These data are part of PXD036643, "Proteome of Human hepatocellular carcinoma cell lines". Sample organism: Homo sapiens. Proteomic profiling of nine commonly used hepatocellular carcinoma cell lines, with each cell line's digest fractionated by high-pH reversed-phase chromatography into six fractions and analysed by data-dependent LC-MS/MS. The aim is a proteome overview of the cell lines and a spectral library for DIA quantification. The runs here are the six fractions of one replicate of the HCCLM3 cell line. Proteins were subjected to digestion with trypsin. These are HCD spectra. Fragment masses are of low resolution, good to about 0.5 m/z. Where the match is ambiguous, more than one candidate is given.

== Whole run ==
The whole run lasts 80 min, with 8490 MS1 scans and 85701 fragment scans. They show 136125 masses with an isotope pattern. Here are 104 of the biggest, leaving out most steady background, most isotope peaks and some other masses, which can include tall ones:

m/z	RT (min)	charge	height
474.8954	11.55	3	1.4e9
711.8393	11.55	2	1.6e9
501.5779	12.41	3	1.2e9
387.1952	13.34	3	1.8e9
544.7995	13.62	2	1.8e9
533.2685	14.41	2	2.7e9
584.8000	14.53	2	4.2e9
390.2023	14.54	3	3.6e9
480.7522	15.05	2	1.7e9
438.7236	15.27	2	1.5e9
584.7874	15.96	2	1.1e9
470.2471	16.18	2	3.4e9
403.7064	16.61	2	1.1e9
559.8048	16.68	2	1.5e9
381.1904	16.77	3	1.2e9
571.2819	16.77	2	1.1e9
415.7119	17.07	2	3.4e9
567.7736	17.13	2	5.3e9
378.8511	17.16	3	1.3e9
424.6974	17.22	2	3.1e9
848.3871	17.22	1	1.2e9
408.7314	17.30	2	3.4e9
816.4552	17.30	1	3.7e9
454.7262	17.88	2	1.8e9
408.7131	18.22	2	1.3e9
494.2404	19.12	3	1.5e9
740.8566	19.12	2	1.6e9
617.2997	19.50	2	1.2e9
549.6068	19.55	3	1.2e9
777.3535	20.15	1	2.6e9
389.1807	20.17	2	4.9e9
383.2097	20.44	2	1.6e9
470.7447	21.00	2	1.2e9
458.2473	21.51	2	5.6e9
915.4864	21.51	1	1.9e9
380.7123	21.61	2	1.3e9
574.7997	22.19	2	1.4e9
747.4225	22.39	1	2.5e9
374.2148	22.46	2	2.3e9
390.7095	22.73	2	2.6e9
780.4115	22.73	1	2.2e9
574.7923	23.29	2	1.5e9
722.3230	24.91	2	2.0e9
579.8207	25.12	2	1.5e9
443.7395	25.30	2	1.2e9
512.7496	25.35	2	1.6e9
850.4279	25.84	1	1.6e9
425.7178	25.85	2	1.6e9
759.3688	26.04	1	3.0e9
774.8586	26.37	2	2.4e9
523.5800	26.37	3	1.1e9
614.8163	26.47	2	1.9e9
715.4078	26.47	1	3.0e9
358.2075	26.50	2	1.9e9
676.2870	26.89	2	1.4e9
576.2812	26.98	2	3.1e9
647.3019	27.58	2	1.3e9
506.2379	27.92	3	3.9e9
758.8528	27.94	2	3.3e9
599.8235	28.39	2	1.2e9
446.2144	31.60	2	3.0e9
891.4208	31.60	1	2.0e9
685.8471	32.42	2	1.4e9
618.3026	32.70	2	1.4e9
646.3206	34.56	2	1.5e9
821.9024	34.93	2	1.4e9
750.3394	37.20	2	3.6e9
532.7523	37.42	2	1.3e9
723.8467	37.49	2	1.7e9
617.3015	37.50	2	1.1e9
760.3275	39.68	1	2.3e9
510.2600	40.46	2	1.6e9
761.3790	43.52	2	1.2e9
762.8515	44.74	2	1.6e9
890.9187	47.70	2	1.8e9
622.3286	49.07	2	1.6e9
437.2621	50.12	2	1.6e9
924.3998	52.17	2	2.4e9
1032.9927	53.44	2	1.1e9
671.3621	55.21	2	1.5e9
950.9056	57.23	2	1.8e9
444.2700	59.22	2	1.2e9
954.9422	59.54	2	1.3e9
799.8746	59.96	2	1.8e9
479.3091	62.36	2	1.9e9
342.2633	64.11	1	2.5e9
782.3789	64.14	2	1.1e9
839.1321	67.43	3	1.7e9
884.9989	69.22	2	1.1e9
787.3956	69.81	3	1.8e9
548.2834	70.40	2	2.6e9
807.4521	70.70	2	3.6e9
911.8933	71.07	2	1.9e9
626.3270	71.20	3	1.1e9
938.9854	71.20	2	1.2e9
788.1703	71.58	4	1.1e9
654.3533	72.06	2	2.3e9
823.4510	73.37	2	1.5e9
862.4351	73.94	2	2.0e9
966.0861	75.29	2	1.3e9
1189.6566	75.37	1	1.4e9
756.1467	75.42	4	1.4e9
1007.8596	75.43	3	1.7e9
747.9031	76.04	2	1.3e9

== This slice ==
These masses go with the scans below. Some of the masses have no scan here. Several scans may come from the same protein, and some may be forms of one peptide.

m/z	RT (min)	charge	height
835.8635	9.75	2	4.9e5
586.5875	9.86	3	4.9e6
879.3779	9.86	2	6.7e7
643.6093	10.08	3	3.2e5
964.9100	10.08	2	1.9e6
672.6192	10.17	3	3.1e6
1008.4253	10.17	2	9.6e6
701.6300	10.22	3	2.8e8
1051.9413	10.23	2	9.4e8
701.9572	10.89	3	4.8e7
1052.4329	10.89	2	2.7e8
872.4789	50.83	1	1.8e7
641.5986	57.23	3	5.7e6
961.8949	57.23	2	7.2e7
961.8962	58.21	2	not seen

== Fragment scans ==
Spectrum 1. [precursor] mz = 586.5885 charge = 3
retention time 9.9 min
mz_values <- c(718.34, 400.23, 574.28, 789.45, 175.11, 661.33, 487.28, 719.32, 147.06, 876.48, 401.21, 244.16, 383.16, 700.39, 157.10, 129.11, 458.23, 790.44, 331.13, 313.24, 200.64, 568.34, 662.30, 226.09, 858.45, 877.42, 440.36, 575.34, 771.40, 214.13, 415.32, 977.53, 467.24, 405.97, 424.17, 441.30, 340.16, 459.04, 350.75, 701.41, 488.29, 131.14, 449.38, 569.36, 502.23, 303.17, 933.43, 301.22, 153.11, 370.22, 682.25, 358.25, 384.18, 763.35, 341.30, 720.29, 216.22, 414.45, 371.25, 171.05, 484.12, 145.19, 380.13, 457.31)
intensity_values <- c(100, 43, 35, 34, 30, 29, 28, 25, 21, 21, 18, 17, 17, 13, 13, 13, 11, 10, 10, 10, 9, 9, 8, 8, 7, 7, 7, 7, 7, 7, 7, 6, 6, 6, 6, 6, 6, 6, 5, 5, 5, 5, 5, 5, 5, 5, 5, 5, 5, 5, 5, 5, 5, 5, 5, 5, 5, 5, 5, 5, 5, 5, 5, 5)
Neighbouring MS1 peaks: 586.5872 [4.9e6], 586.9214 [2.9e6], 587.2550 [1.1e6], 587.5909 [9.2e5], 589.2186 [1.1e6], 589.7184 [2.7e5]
Assigned peaks: y3+ (303.17) | y4+ (400.23) | y4++ (200.64) | y5+ (487.28) | y6+ (574.28) | y7+ (661.33) | y8+ (718.34) | y9+ (789.45) | y10+ (876.48) | y11+ (977.53) | y4-NH3+ (383.16) | y8-H2O+ (700.39) | y9-H2O+ (771.40) | y10-H2O+ (858.45) | a2+ (147.06) | b2-H2O+ or y1-H2O+ (157.10) | y1+ or b2+ (175.11) | y5++ or b3-H2O+ (244.16) | b4-H2O+ or y7++ (331.13) | y4-NH3+ isotope (384.18) | y5+ isotope (488.29) | y6+ isotope (575.34) | y7+ isotope (662.30) | y8+ isotope (719.32) | y9+ isotope (790.44) | y10+ isotope (877.42)
Match: SSSSGSGSGSTSAGSSSPGAR (0.99)
From: Aspartyl/asparaginyl beta-hydroxylase (ASPH, Q12797)

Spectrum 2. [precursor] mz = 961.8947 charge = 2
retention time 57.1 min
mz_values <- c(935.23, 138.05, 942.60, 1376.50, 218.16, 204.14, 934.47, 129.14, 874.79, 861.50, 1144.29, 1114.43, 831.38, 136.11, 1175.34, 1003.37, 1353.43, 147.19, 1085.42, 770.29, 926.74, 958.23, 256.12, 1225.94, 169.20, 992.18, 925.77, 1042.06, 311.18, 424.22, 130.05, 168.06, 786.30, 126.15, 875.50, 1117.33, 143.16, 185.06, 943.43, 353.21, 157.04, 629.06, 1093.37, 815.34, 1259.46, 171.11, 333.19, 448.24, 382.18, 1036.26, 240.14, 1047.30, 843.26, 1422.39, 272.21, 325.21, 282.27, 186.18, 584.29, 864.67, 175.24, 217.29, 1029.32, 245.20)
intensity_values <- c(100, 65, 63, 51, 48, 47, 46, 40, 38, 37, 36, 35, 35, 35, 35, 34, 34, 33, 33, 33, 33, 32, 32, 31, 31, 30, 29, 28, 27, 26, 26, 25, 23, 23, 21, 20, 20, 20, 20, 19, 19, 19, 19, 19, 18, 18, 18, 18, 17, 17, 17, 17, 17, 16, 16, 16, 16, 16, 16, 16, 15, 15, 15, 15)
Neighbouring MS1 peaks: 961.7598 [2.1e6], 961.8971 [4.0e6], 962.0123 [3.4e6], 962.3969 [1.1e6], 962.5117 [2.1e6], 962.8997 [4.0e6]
Assigned peaks: y1+ (147.19) | y2+ (218.16) | y3+ (333.19) | y4+ (448.24) | y7+ (831.38) | y9+ (1003.37) | y11+ (1175.34) | b2+ (171.11) | b13+ (1376.50) | y1-H2O+ (129.14) | a2+ (143.16) | a3+ (256.12) | Imm-Y (136.11)
Match: LGIYDADGDGDFDVDDAK, carrying a sodium ion in place of a proton (+21.982 Da) at an undetermined site (0.90)
From: Aspartyl/asparaginyl beta-hydroxylase (ASPH, Q12797)

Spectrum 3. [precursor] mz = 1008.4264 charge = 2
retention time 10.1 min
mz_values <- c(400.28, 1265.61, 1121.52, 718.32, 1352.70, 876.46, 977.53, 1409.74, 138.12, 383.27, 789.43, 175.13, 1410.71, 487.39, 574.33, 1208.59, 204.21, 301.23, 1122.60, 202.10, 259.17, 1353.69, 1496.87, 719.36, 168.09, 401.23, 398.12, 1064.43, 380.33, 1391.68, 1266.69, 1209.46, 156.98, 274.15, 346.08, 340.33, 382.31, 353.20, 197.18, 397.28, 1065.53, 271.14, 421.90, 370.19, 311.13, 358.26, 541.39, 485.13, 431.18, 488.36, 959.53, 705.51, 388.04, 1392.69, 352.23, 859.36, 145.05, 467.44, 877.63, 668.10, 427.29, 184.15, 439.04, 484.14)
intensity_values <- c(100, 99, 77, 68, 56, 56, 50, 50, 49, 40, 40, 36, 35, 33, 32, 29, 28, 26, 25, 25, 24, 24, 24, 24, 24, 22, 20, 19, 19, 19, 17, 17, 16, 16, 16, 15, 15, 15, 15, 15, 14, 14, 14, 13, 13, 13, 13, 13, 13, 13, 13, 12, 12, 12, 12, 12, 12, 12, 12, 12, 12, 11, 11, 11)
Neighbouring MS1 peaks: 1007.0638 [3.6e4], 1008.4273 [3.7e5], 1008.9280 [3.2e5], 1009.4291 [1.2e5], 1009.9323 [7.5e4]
Relative to scan 1, the neutral mass is about 258.09 Da heavier. Recurring here: that scan's y4+, y5+, y6+, y8+, y9+, y10+ and y11+.
Assigned peaks: y1+ (175.13) | y4+ (400.28) | y5+ (487.39) | y6+ (574.33) | y8+ (718.32) | y9+ (789.43) | y10+ (876.46) | y11+ (977.53) | y12+ (1064.43) | y13+ (1121.52) | y14+ (1208.59) | y15+ (1265.61) | y16+ (1352.70) | y17+ (1409.74) | y17++ (705.51) | b2+ (145.05) | b3+ (259.17) | b4+ (346.08) | y4-H2O+ (382.31) | y4-NH3+ (383.27) | y10-NH3+ (859.36) | y11-H2O+ (959.53) | y17-H2O+ (1391.68) | y4+ isotope (401.23) | y5+ isotope (488.36) | y8+ isotope (719.36) | y10+ isotope (877.63) | y12+ isotope (1065.53) | y13+ isotope (1122.60) | y15+ isotope (1266.69) | y16+ isotope (1353.69) | y17+ isotope (1410.71)
Match: SGNSSSSGSGSGSTSAGSSSPGAR (0.99)
From: Aspartyl/asparaginyl beta-hydroxylase (ASPH, Q12797)

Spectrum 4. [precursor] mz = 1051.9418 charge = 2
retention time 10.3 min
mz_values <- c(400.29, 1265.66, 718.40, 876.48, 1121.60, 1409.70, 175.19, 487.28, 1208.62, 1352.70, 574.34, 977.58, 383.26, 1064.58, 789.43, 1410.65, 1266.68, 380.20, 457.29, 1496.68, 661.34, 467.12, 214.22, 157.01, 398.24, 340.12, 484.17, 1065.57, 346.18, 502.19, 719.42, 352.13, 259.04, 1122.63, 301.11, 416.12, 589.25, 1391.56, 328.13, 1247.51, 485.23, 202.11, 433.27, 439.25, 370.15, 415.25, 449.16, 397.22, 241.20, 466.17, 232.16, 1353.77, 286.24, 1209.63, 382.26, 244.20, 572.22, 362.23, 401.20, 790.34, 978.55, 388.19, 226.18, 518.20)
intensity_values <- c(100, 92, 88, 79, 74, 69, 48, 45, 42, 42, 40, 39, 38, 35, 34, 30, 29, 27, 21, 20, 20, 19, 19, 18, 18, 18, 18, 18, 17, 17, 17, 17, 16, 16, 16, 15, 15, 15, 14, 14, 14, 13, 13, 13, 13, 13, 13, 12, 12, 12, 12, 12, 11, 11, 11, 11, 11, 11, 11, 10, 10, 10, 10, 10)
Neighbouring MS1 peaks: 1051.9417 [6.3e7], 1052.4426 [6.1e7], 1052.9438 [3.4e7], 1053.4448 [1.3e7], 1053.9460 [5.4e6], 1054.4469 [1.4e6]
Compared with scan 3, the neutral mass is about 87.03 Da heavier. Shared peaks include scan 3's y10+, y11+, y12+, y13+, y14+, y15+, y16+ and y17+. Moved by the same mass: scan 3's b2+ to 232.16 (b3+ here), b3+ to 346.18 (b4+ here), b4+ to 433.27 (b5+ here).
Assigned peaks: y1+ (175.19) | y4+ (400.29) | y5+ (487.28) | y6+ (574.34) | y7+ (661.34) | y8+ (718.40) | y9+ (789.43) | y10+ (876.48) | y11+ (977.58) | y12+ (1064.58) | y13+ (1121.60) | y14+ (1208.62) | y15+ (1265.66) | y16+ (1352.70) | y17+ (1409.70) | y18+ (1496.68) | b3+ (232.16) | b4+ (346.18) | b5+ (433.27) | y3-NH3+ (286.24) | y4-H2O+ (382.26) | y4-NH3+ (383.26) | b3-H2O+ (214.22) | b4-H2O+ (328.13) | b5-H2O+ (415.25) | b5-NH3+ (416.12) | b6-H2O+ (502.19) | b7-H2O+ (589.25) | y4+ isotope (401.20) | y8+ isotope (719.42) | y9+ isotope (790.34) | y11+ isotope (978.55) | y12+ isotope (1065.57) | y13+ isotope (1122.63) | y14+ isotope (1209.63) | y15+ isotope (1266.68) | y16+ isotope (1353.77) | y17+ isotope (1410.65)
Match: SSGNSSSSGSGSGSTSAGSSSPGAR (0.99)
From: Aspartyl/asparaginyl beta-hydroxylase (ASPH, Q12797)

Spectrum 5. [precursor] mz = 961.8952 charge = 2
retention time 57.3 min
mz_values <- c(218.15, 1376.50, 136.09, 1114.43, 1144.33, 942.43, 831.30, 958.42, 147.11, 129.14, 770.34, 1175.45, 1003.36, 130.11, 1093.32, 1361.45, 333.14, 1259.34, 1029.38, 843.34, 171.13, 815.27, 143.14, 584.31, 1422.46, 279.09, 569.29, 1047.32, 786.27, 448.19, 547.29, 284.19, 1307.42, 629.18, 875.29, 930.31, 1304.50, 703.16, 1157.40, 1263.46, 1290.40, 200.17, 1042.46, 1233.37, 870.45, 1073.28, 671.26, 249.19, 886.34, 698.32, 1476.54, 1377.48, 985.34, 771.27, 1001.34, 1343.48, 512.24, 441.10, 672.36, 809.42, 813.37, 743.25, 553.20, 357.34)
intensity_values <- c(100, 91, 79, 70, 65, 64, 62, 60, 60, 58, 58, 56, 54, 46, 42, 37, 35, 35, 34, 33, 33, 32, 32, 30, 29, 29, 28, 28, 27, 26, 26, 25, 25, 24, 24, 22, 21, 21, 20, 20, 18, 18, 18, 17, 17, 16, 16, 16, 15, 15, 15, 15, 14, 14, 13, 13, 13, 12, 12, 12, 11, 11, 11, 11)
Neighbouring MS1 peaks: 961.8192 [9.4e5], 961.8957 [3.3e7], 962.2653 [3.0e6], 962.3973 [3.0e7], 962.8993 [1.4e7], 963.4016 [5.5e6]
Same precursor as scan 2 and at about the same time. A modification may sit on another residue here, which would move the fragments between the two sites. Recurring here: scan 2's b2+, b13+, y1+, y2+, y3+ and y4+.
Assigned peaks: y1+ (147.11) | y2+ (218.15) | y3+ (333.14) | y4+ (448.19) | y5+ (547.29) | y12+ (1290.40) | y13+ (1361.45) | y14+ (1476.54) | b2+ (171.13) | b3+ (284.19) | b7+ (770.34) | b9+ (942.43) | b11+ (1114.43) | b13+ (1376.50) | y1-H2O+ (129.14) | y2-H2O+ (200.17) | y13-H2O+ (1343.48) | a2+ (143.14) | y7+ or b8-H2O+ (809.42) | Imm-Y (136.09) | b7+ isotope (771.27) | b13+ isotope (1377.48)
Match: LGIYDADGDGDFDVDDAK, carrying a sodium ion in place of a proton (+21.982 Da) at an undetermined site (0.90)
From: Aspartyl/asparaginyl beta-hydroxylase (ASPH, Q12797)

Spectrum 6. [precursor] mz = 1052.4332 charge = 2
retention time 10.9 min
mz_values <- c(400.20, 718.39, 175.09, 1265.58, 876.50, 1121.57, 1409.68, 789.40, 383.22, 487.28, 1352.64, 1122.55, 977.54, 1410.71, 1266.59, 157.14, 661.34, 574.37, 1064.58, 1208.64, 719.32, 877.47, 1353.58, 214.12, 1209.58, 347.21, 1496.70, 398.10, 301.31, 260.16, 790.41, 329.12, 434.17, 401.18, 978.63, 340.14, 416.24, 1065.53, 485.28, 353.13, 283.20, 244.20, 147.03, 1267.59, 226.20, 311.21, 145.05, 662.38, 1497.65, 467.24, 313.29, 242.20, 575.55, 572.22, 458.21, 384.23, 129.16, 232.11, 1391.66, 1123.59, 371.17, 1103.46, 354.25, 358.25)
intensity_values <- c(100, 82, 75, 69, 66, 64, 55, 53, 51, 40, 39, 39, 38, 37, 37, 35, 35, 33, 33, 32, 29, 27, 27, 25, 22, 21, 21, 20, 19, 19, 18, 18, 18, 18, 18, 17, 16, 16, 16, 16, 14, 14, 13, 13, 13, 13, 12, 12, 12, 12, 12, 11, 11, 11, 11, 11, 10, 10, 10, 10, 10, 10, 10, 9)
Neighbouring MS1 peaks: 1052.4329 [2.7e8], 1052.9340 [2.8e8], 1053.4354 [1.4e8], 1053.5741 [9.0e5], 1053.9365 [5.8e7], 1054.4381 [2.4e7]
Relative to scan 4, this peptide measures about 0.98 Da heavier. Recurring here: scan 4's y11+, y12+, y13+, y14+, y15+, y16+, y17+ and y18+.
Assigned peaks: y4+ (400.20) | y5+ (487.28) | y6+ (574.37) | y7+ (661.34) | y8+ (718.39) | y9+ (789.40) | y10+ (876.50) | y11+ (977.54) | y12+ (1064.58) | y13+ (1121.57) | y14+ (1208.64) | y15+ (1265.58) | y16+ (1352.64) | y17+ (1409.68) | y18+ (1496.70) | b3+ (232.11) | b4+ (347.21) | b5+ (434.17) | y4-NH3+ (383.22) | y13-H2O+ (1103.46) | y17-H2O+ (1391.66) | b3-H2O+ (214.12) | b4-H2O+ (329.12) | b5-H2O+ (416.24) | a2+ (147.03) | b2-H2O+ or y1-H2O+ (157.14) | b2+ or y1+ (175.09) | y4-NH3+ isotope (384.23) | y4+ isotope (401.18) | y6+ isotope (575.55) | y7+ isotope (662.38) | y8+ isotope (719.32) | y9+ isotope (790.41) | y10+ isotope (877.47) | y11+ isotope (978.63) | y12+ isotope (1065.53) | y13+ isotope (1122.55) | y14+ isotope (1209.58) | y15+ isotope (1266.59) | y16+ isotope (1353.58) | y17+ isotope (1410.71) | y18+ isotope (1497.65)
Match: SSGN[Deamidated]SSSSGSGSGSTSAGSSSPGAR (0.90)
From: Aspartyl/asparaginyl beta-hydroxylase (ASPH, Q12797)

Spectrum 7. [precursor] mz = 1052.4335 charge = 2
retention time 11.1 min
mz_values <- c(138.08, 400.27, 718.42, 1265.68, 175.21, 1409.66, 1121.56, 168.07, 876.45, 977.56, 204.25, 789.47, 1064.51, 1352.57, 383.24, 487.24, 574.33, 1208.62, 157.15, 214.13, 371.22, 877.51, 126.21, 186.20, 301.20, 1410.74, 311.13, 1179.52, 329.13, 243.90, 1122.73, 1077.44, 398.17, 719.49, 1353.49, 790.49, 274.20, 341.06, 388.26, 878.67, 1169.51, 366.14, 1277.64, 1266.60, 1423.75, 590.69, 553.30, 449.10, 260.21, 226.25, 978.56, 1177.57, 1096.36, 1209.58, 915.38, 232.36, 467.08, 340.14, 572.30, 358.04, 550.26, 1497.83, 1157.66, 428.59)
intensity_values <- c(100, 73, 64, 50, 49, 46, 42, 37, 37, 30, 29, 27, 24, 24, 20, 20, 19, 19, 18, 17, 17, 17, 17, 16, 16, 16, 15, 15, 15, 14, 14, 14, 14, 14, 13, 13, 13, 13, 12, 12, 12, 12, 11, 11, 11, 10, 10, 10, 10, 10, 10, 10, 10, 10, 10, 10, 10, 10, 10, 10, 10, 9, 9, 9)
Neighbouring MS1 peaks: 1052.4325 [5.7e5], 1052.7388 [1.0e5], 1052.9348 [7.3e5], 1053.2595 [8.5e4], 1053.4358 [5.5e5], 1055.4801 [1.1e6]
The same precursor as scan 6 and at about the same time. Shared peaks include scan 6's y10+, y11+, y12+, y13+, y14+, y15+, y16+ and y17+.
Assigned peaks: y1+ (175.21) | y4+ (400.27) | y5+ (487.24) | y6+ (574.33) | y8+ (718.42) | y9+ (789.47) | y10+ (876.45) | y11+ (977.56) | y12+ (1064.51) | y13+ (1121.56) | y14+ (1208.62) | y15+ (1265.68) | y16+ (1352.57) | y17+ (1409.66) | y4-NH3+ (383.24) | b3-H2O+ (214.13) | b4-H2O+ (329.13) | a3+ (204.25) | y1-H2O+ or b2-H2O+ (157.15) | y8+ isotope (719.49) | y9+ isotope (790.49) | y10+ isotope (877.51) | y11+ isotope (978.56) | y13+ isotope (1122.73) | y14+ isotope (1209.58) | y15+ isotope (1266.60) | y16+ isotope (1353.49) | y17+ isotope (1410.74)
Match: SSGN[Deamidated]SSSSGSGSGSTSAGSSSPGAR (0.90)
From: Aspartyl/asparaginyl beta-hydroxylase (ASPH, Q12797)

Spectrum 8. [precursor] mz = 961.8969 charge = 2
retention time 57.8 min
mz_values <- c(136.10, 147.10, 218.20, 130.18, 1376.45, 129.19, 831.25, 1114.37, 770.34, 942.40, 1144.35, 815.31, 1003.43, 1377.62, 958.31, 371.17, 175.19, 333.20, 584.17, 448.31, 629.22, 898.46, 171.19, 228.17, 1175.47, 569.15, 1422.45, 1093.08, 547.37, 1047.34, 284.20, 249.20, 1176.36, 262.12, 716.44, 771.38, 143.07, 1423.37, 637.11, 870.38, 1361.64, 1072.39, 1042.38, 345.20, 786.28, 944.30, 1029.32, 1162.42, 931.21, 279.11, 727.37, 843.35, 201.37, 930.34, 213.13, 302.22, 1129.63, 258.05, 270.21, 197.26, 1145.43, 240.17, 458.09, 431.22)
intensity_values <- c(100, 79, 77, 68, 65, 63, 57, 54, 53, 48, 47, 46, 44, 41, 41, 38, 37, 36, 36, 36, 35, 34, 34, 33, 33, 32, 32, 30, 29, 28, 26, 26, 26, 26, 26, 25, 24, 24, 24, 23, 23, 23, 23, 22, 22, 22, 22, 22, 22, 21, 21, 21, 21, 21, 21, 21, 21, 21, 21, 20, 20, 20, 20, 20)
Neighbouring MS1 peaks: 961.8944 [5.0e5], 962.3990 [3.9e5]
The same precursor as scan 5 and at about the same time. A modification may sit on another residue here, which would move the fragments between the two sites. Recurring here: that scan's b3+, b13+, y1+, y2+, y3+, y4+, y5+ and y13+.
Assigned peaks: y1+ (147.10) | y2+ (218.20) | y3+ (333.20) | y4+ (448.31) | y5+ (547.37) | y7+ (831.25) | y9+ (1003.43) | y11+ (1175.47) | y13+ (1361.64) | b2+ (171.19) | b3+ (284.20) | b13+ (1376.45) | y1-H2O+ (129.19) | y4-NH3+ (431.22) | a2+ (143.07) | Imm-Y (136.10) | y11+ isotope (1176.36) | b13+ isotope (1377.62)
Match: LGIYDADGDGDFDVDDAK, carrying a sodium ion in place of a proton (+21.982 Da) at an undetermined site (0.90)
From: Aspartyl/asparaginyl beta-hydroxylase (ASPH, Q12797)

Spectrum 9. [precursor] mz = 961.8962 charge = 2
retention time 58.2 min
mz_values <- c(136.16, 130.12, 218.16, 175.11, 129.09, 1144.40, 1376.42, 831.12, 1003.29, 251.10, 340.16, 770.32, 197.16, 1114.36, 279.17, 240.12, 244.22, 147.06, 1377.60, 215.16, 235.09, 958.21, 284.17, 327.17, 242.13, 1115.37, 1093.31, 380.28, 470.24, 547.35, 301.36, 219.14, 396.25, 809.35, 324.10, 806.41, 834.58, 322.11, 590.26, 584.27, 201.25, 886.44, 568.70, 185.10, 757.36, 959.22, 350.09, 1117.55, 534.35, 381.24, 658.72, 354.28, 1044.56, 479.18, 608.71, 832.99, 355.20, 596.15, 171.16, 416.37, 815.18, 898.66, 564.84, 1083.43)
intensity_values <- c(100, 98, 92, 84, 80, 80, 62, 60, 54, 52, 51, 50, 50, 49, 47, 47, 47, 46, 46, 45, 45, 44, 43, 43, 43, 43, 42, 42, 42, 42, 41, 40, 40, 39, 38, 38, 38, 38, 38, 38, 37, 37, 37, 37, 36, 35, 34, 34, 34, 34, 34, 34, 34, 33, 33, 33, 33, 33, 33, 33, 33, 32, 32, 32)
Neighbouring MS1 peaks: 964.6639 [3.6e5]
Assigned peaks: y1+ (147.06) | y2+ (218.16) | y5+ (547.35) | y7+ (809.35) | b2+ (171.16) | b3+ (284.17) | b5+ (584.27) | b7+ (770.32) | b11+ (1114.36) | b13+ (1376.42) | y1-H2O+ (129.09) | Imm-Y (136.16) | b11+ isotope (1115.37) | b13+ isotope (1377.60)
Match: LGIYDADGDGDFDVDDAK with a sodium ion in place of a proton (+21.982 Da) (unlocalised) (0.40)
From: Aspartyl/asparaginyl beta-hydroxylase (ASPH, Q12797), if the peptide is right

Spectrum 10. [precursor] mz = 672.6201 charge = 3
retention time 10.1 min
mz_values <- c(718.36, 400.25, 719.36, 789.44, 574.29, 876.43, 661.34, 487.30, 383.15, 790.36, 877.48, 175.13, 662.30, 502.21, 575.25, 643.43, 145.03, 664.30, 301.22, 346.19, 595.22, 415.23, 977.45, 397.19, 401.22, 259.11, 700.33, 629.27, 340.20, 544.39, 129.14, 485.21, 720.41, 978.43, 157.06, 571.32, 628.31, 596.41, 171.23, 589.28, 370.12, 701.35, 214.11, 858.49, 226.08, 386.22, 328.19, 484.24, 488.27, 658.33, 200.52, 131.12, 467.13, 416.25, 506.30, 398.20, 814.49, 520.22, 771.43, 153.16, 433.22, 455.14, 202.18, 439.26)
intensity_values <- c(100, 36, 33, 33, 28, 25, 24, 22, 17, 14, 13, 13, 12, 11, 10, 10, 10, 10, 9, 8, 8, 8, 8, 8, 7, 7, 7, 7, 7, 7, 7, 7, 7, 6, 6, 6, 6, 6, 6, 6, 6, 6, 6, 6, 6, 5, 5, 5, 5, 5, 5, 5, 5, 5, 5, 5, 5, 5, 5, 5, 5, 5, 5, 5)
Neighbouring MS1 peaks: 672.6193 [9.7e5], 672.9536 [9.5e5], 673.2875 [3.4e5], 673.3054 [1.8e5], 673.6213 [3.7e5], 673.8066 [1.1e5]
Same neutral mass as scan 3, in a different charge state and at about the same time. Shared peaks include that scan's y1+, y4+, y5+, y6+, y8+, y9+, y10+ and y11+.
Assigned peaks: y1+ (175.13) | y4+ (400.25) | y5+ (487.30) | y6+ (574.29) | y7+ (661.34) | y8+ (718.36) | y9+ (789.44) | y10+ (876.43) | y11+ (977.45) | b2+ (145.03) | b3+ (259.11) | b4+ (346.19) | b5+ (433.22) | b6+ (520.22) | b8+ (664.30) | y4-NH3+ (383.15) | y8-H2O+ (700.33) | y9-H2O+ (771.43) | y10-H2O+ (858.49) | b4-H2O+ (328.19) | b5-H2O+ (415.23) | b6-H2O+ (502.21) | b7-H2O+ (589.28) | y4+ isotope (401.22) | y5+ isotope (488.27) | y6+ isotope (575.25) | y7+ isotope (662.30) | y8+ isotope (719.36) | y10+ isotope (877.48)
Match: SGNSSSSGSGSGSTSAGSSSPGAR (0.99)
From: Aspartyl/asparaginyl beta-hydroxylase (ASPH, Q12797)

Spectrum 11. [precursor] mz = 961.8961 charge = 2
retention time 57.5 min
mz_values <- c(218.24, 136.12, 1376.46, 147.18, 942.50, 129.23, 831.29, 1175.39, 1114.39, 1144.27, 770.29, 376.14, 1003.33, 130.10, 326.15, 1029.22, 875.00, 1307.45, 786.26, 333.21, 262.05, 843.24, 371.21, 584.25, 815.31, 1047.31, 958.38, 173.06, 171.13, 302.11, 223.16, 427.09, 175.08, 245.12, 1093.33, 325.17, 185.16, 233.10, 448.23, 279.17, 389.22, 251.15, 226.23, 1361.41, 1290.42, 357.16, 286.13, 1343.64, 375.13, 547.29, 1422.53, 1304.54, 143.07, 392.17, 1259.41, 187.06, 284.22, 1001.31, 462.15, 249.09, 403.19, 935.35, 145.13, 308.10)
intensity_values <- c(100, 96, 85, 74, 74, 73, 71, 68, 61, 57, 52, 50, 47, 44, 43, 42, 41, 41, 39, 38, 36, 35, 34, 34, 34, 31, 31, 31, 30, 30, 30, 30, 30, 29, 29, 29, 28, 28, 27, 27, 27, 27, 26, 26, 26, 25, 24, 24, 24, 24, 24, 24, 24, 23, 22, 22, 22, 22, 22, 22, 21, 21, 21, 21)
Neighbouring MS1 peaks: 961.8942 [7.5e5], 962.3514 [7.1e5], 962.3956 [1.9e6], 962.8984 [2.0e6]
Same precursor as scan 8 and at about the same time. A modification may sit on another residue here, which would move the fragments between the two sites. Shared peaks include that scan's b13+, y1+, y2+, y3+, y4+, y5+, y11+ and y13+.
Assigned peaks: y1+ (147.18) | y2+ (218.24) | y3+ (333.21) | y4+ (448.23) | y5+ (547.29) | y11+ (1175.39) | y12+ (1290.42) | y13+ (1361.41) | b2+ (171.13) | b3+ (284.22) | b9+ (942.50) | b11+ (1114.39) | b13+ (1376.46) | y1-H2O+ (129.23) | a2+ (143.07) | Imm-Y (136.12)
Match: LGIYDADGDGDFDVDDAK plus a sodium ion in place of a proton (+21.982 Da), site not determined (0.90)
From: Aspartyl/asparaginyl beta-hydroxylase (ASPH, Q12797)

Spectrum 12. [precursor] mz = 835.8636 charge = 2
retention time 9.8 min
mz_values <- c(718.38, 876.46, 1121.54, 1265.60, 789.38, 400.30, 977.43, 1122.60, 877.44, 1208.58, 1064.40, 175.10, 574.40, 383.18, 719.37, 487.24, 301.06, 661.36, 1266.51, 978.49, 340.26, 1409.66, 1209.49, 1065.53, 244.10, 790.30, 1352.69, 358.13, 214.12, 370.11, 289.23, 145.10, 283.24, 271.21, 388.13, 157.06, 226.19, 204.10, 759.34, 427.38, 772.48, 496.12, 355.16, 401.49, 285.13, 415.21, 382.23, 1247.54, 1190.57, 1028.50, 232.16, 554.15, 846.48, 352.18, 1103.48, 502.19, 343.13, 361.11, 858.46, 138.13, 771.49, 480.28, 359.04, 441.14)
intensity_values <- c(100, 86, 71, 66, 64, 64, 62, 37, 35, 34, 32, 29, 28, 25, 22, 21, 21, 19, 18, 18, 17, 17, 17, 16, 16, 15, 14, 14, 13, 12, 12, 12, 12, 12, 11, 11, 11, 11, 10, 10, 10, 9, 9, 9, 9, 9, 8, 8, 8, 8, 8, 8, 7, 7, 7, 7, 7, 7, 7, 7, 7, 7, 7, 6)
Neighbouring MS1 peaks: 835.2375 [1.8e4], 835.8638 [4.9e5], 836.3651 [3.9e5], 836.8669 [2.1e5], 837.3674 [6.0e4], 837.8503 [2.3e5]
Against scan 1, this peptide measures about 87.03 Da lighter. Shared peaks include scan 1's y4+, y5+, y6+, y7+, y8+, y9+, y10+ and y11+.
Assigned peaks: y4+ (400.30) | y5+ (487.24) | y6+ (574.40) | y7+ (661.36) | y8+ (718.38) | y9+ (789.38) | y10+ (876.46) | y11+ (977.43) | y12+ (1064.40) | y13+ (1121.54) | y14+ (1208.58) | y15+ (1265.60) | y16+ (1352.69) | y17+ (1409.66) | y3-H2O+ (285.13) | y4-H2O+ (382.23) | y4-NH3+ (383.18) | y9-H2O+ (771.49) | y10-H2O+ (858.46) | y11-H2O++ (480.28) | y13-H2O+ (1103.48) | y14-H2O+ (1190.57) | y15-H2O+ (1247.54) | b2-H2O+ (157.06) | b3-H2O+ (244.10) | b4-H2O+ (301.06) | b5-H2O+ (388.13) | b2+ or y1+ (175.10) | y4+ isotope (401.49) | y8+ isotope (719.37) | y9+ isotope (790.30) | y10+ isotope (877.44) | y11+ isotope (978.49) | y12+ isotope (1065.53) | y13+ isotope (1122.60) | y14+ isotope (1209.49) | y15+ isotope (1266.51)
Match: SSSGSGSGSTSAGSSSPGAR (0.99)
From: Aspartyl/asparaginyl beta-hydroxylase (ASPH, Q12797)

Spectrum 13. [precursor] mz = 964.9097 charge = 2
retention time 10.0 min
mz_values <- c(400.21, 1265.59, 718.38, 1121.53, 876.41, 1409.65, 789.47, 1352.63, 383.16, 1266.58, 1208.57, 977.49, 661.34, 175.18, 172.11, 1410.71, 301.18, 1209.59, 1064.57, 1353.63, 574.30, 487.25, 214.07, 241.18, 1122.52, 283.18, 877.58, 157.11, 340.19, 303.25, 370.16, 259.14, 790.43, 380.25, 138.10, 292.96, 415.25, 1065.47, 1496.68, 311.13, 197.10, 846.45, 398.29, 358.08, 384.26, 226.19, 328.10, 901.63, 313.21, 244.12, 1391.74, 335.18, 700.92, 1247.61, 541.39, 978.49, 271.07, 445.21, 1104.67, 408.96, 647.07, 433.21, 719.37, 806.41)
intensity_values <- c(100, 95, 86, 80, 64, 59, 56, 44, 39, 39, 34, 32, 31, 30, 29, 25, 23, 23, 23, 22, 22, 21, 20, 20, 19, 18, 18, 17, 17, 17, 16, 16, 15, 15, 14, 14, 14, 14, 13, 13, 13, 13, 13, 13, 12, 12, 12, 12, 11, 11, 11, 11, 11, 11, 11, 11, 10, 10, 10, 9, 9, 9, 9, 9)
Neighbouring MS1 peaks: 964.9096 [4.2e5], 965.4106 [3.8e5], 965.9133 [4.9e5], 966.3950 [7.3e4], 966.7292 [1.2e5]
Relative to scan 3, this peptide measures about 87.03 Da lighter. The peaks in common include that scan's y10+, y11+, y12+, y13+, y14+, y15+, y16+ and y17+. Shifted by that mass: scan 3's b3+ to 172.11 (b2+ here), b4+ to 259.14 (b3+ here).
Assigned peaks: y1+ (175.18) | y3+ (303.25) | y4+ (400.21) | y5+ (487.25) | y6+ (574.30) | y7+ (661.34) | y8+ (718.38) | y9+ (789.47) | y10+ (876.41) | y11+ (977.49) | y12+ (1064.57) | y13+ (1121.53) | y14+ (1208.57) | y15+ (1265.59) | y16+ (1352.63) | y17+ (1409.65) | y18+ (1496.68) | b2+ (172.11) | b3+ (259.14) | b5+ (433.21) | y1-H2O+ (157.11) | y15-H2O+ (1247.61) | b3-H2O+ (241.18) | b4-H2O+ (328.10) | b5-H2O+ (415.25) | y8+ isotope (719.37) | y9+ isotope (790.43) | y10+ isotope (877.58) | y11+ isotope (978.49) | y12+ isotope (1065.47) | y13+ isotope (1122.52) | y14+ isotope (1209.59) | y15+ isotope (1266.58) | y16+ isotope (1353.63) | y17+ isotope (1410.71)
Match: GNSSSSGSGSGSTSAGSSSPGAR (0.99)
From: Aspartyl/asparaginyl beta-hydroxylase (ASPH, Q12797)

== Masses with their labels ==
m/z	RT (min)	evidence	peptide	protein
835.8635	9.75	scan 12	SSSGSGSGSTSAGSSSPGAR	ASPH
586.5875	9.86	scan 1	SSSSGSGSGSTSAGSSSPGAR	ASPH
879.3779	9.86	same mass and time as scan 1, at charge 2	SSSSGSGSGSTSAGSSSPGAR	ASPH
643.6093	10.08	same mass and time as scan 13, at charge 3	GNSSSSGSGSGSTSAGSSSPGAR	ASPH
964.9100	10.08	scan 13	GNSSSSGSGSGSTSAGSSSPGAR	ASPH
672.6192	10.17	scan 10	SGNSSSSGSGSGSTSAGSSSPGAR	ASPH
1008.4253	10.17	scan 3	SGNSSSSGSGSGSTSAGSSSPGAR	ASPH
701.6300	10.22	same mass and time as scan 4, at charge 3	SSGNSSSSGSGSGSTSAGSSSPGAR	ASPH
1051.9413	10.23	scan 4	SSGNSSSSGSGSGSTSAGSSSPGAR	ASPH
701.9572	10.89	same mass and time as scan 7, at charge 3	SSGN[Deamidated]SSSSGSGSGSTSAGSSSPGAR	ASPH
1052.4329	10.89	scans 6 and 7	SSGN[Deamidated]SSSSGSGSGSTSAGSSSPGAR	ASPH
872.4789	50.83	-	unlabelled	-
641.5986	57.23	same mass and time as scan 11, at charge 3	LGIYDADGDGDFDVDDAK with a sodium ion in place of a proton (+21.982 Da); the site is not settled	ASPH
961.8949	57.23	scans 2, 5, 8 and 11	LGIYDADGDGDFDVDDAK, carrying a sodium ion in place of a proton (+21.982 Da) at an undetermined site	ASPH
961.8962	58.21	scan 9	LGIYDADGDGDFDVDDAK + a sodium ion in place of a proton (+21.982 Da) (site open) (only a guess)	ASPH, if the peptide is right

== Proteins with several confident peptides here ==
- Scans 1, 2, 3, 4, 5, 6, 7, 8, 10, 11, 12 and 13: 6 peptides of Aspartyl/asparaginyl beta-hydroxylase (ASPH, Q12797). These scans cover residues 9-33 and 87-104 of its 758 residues. Scan 9 may belong here too.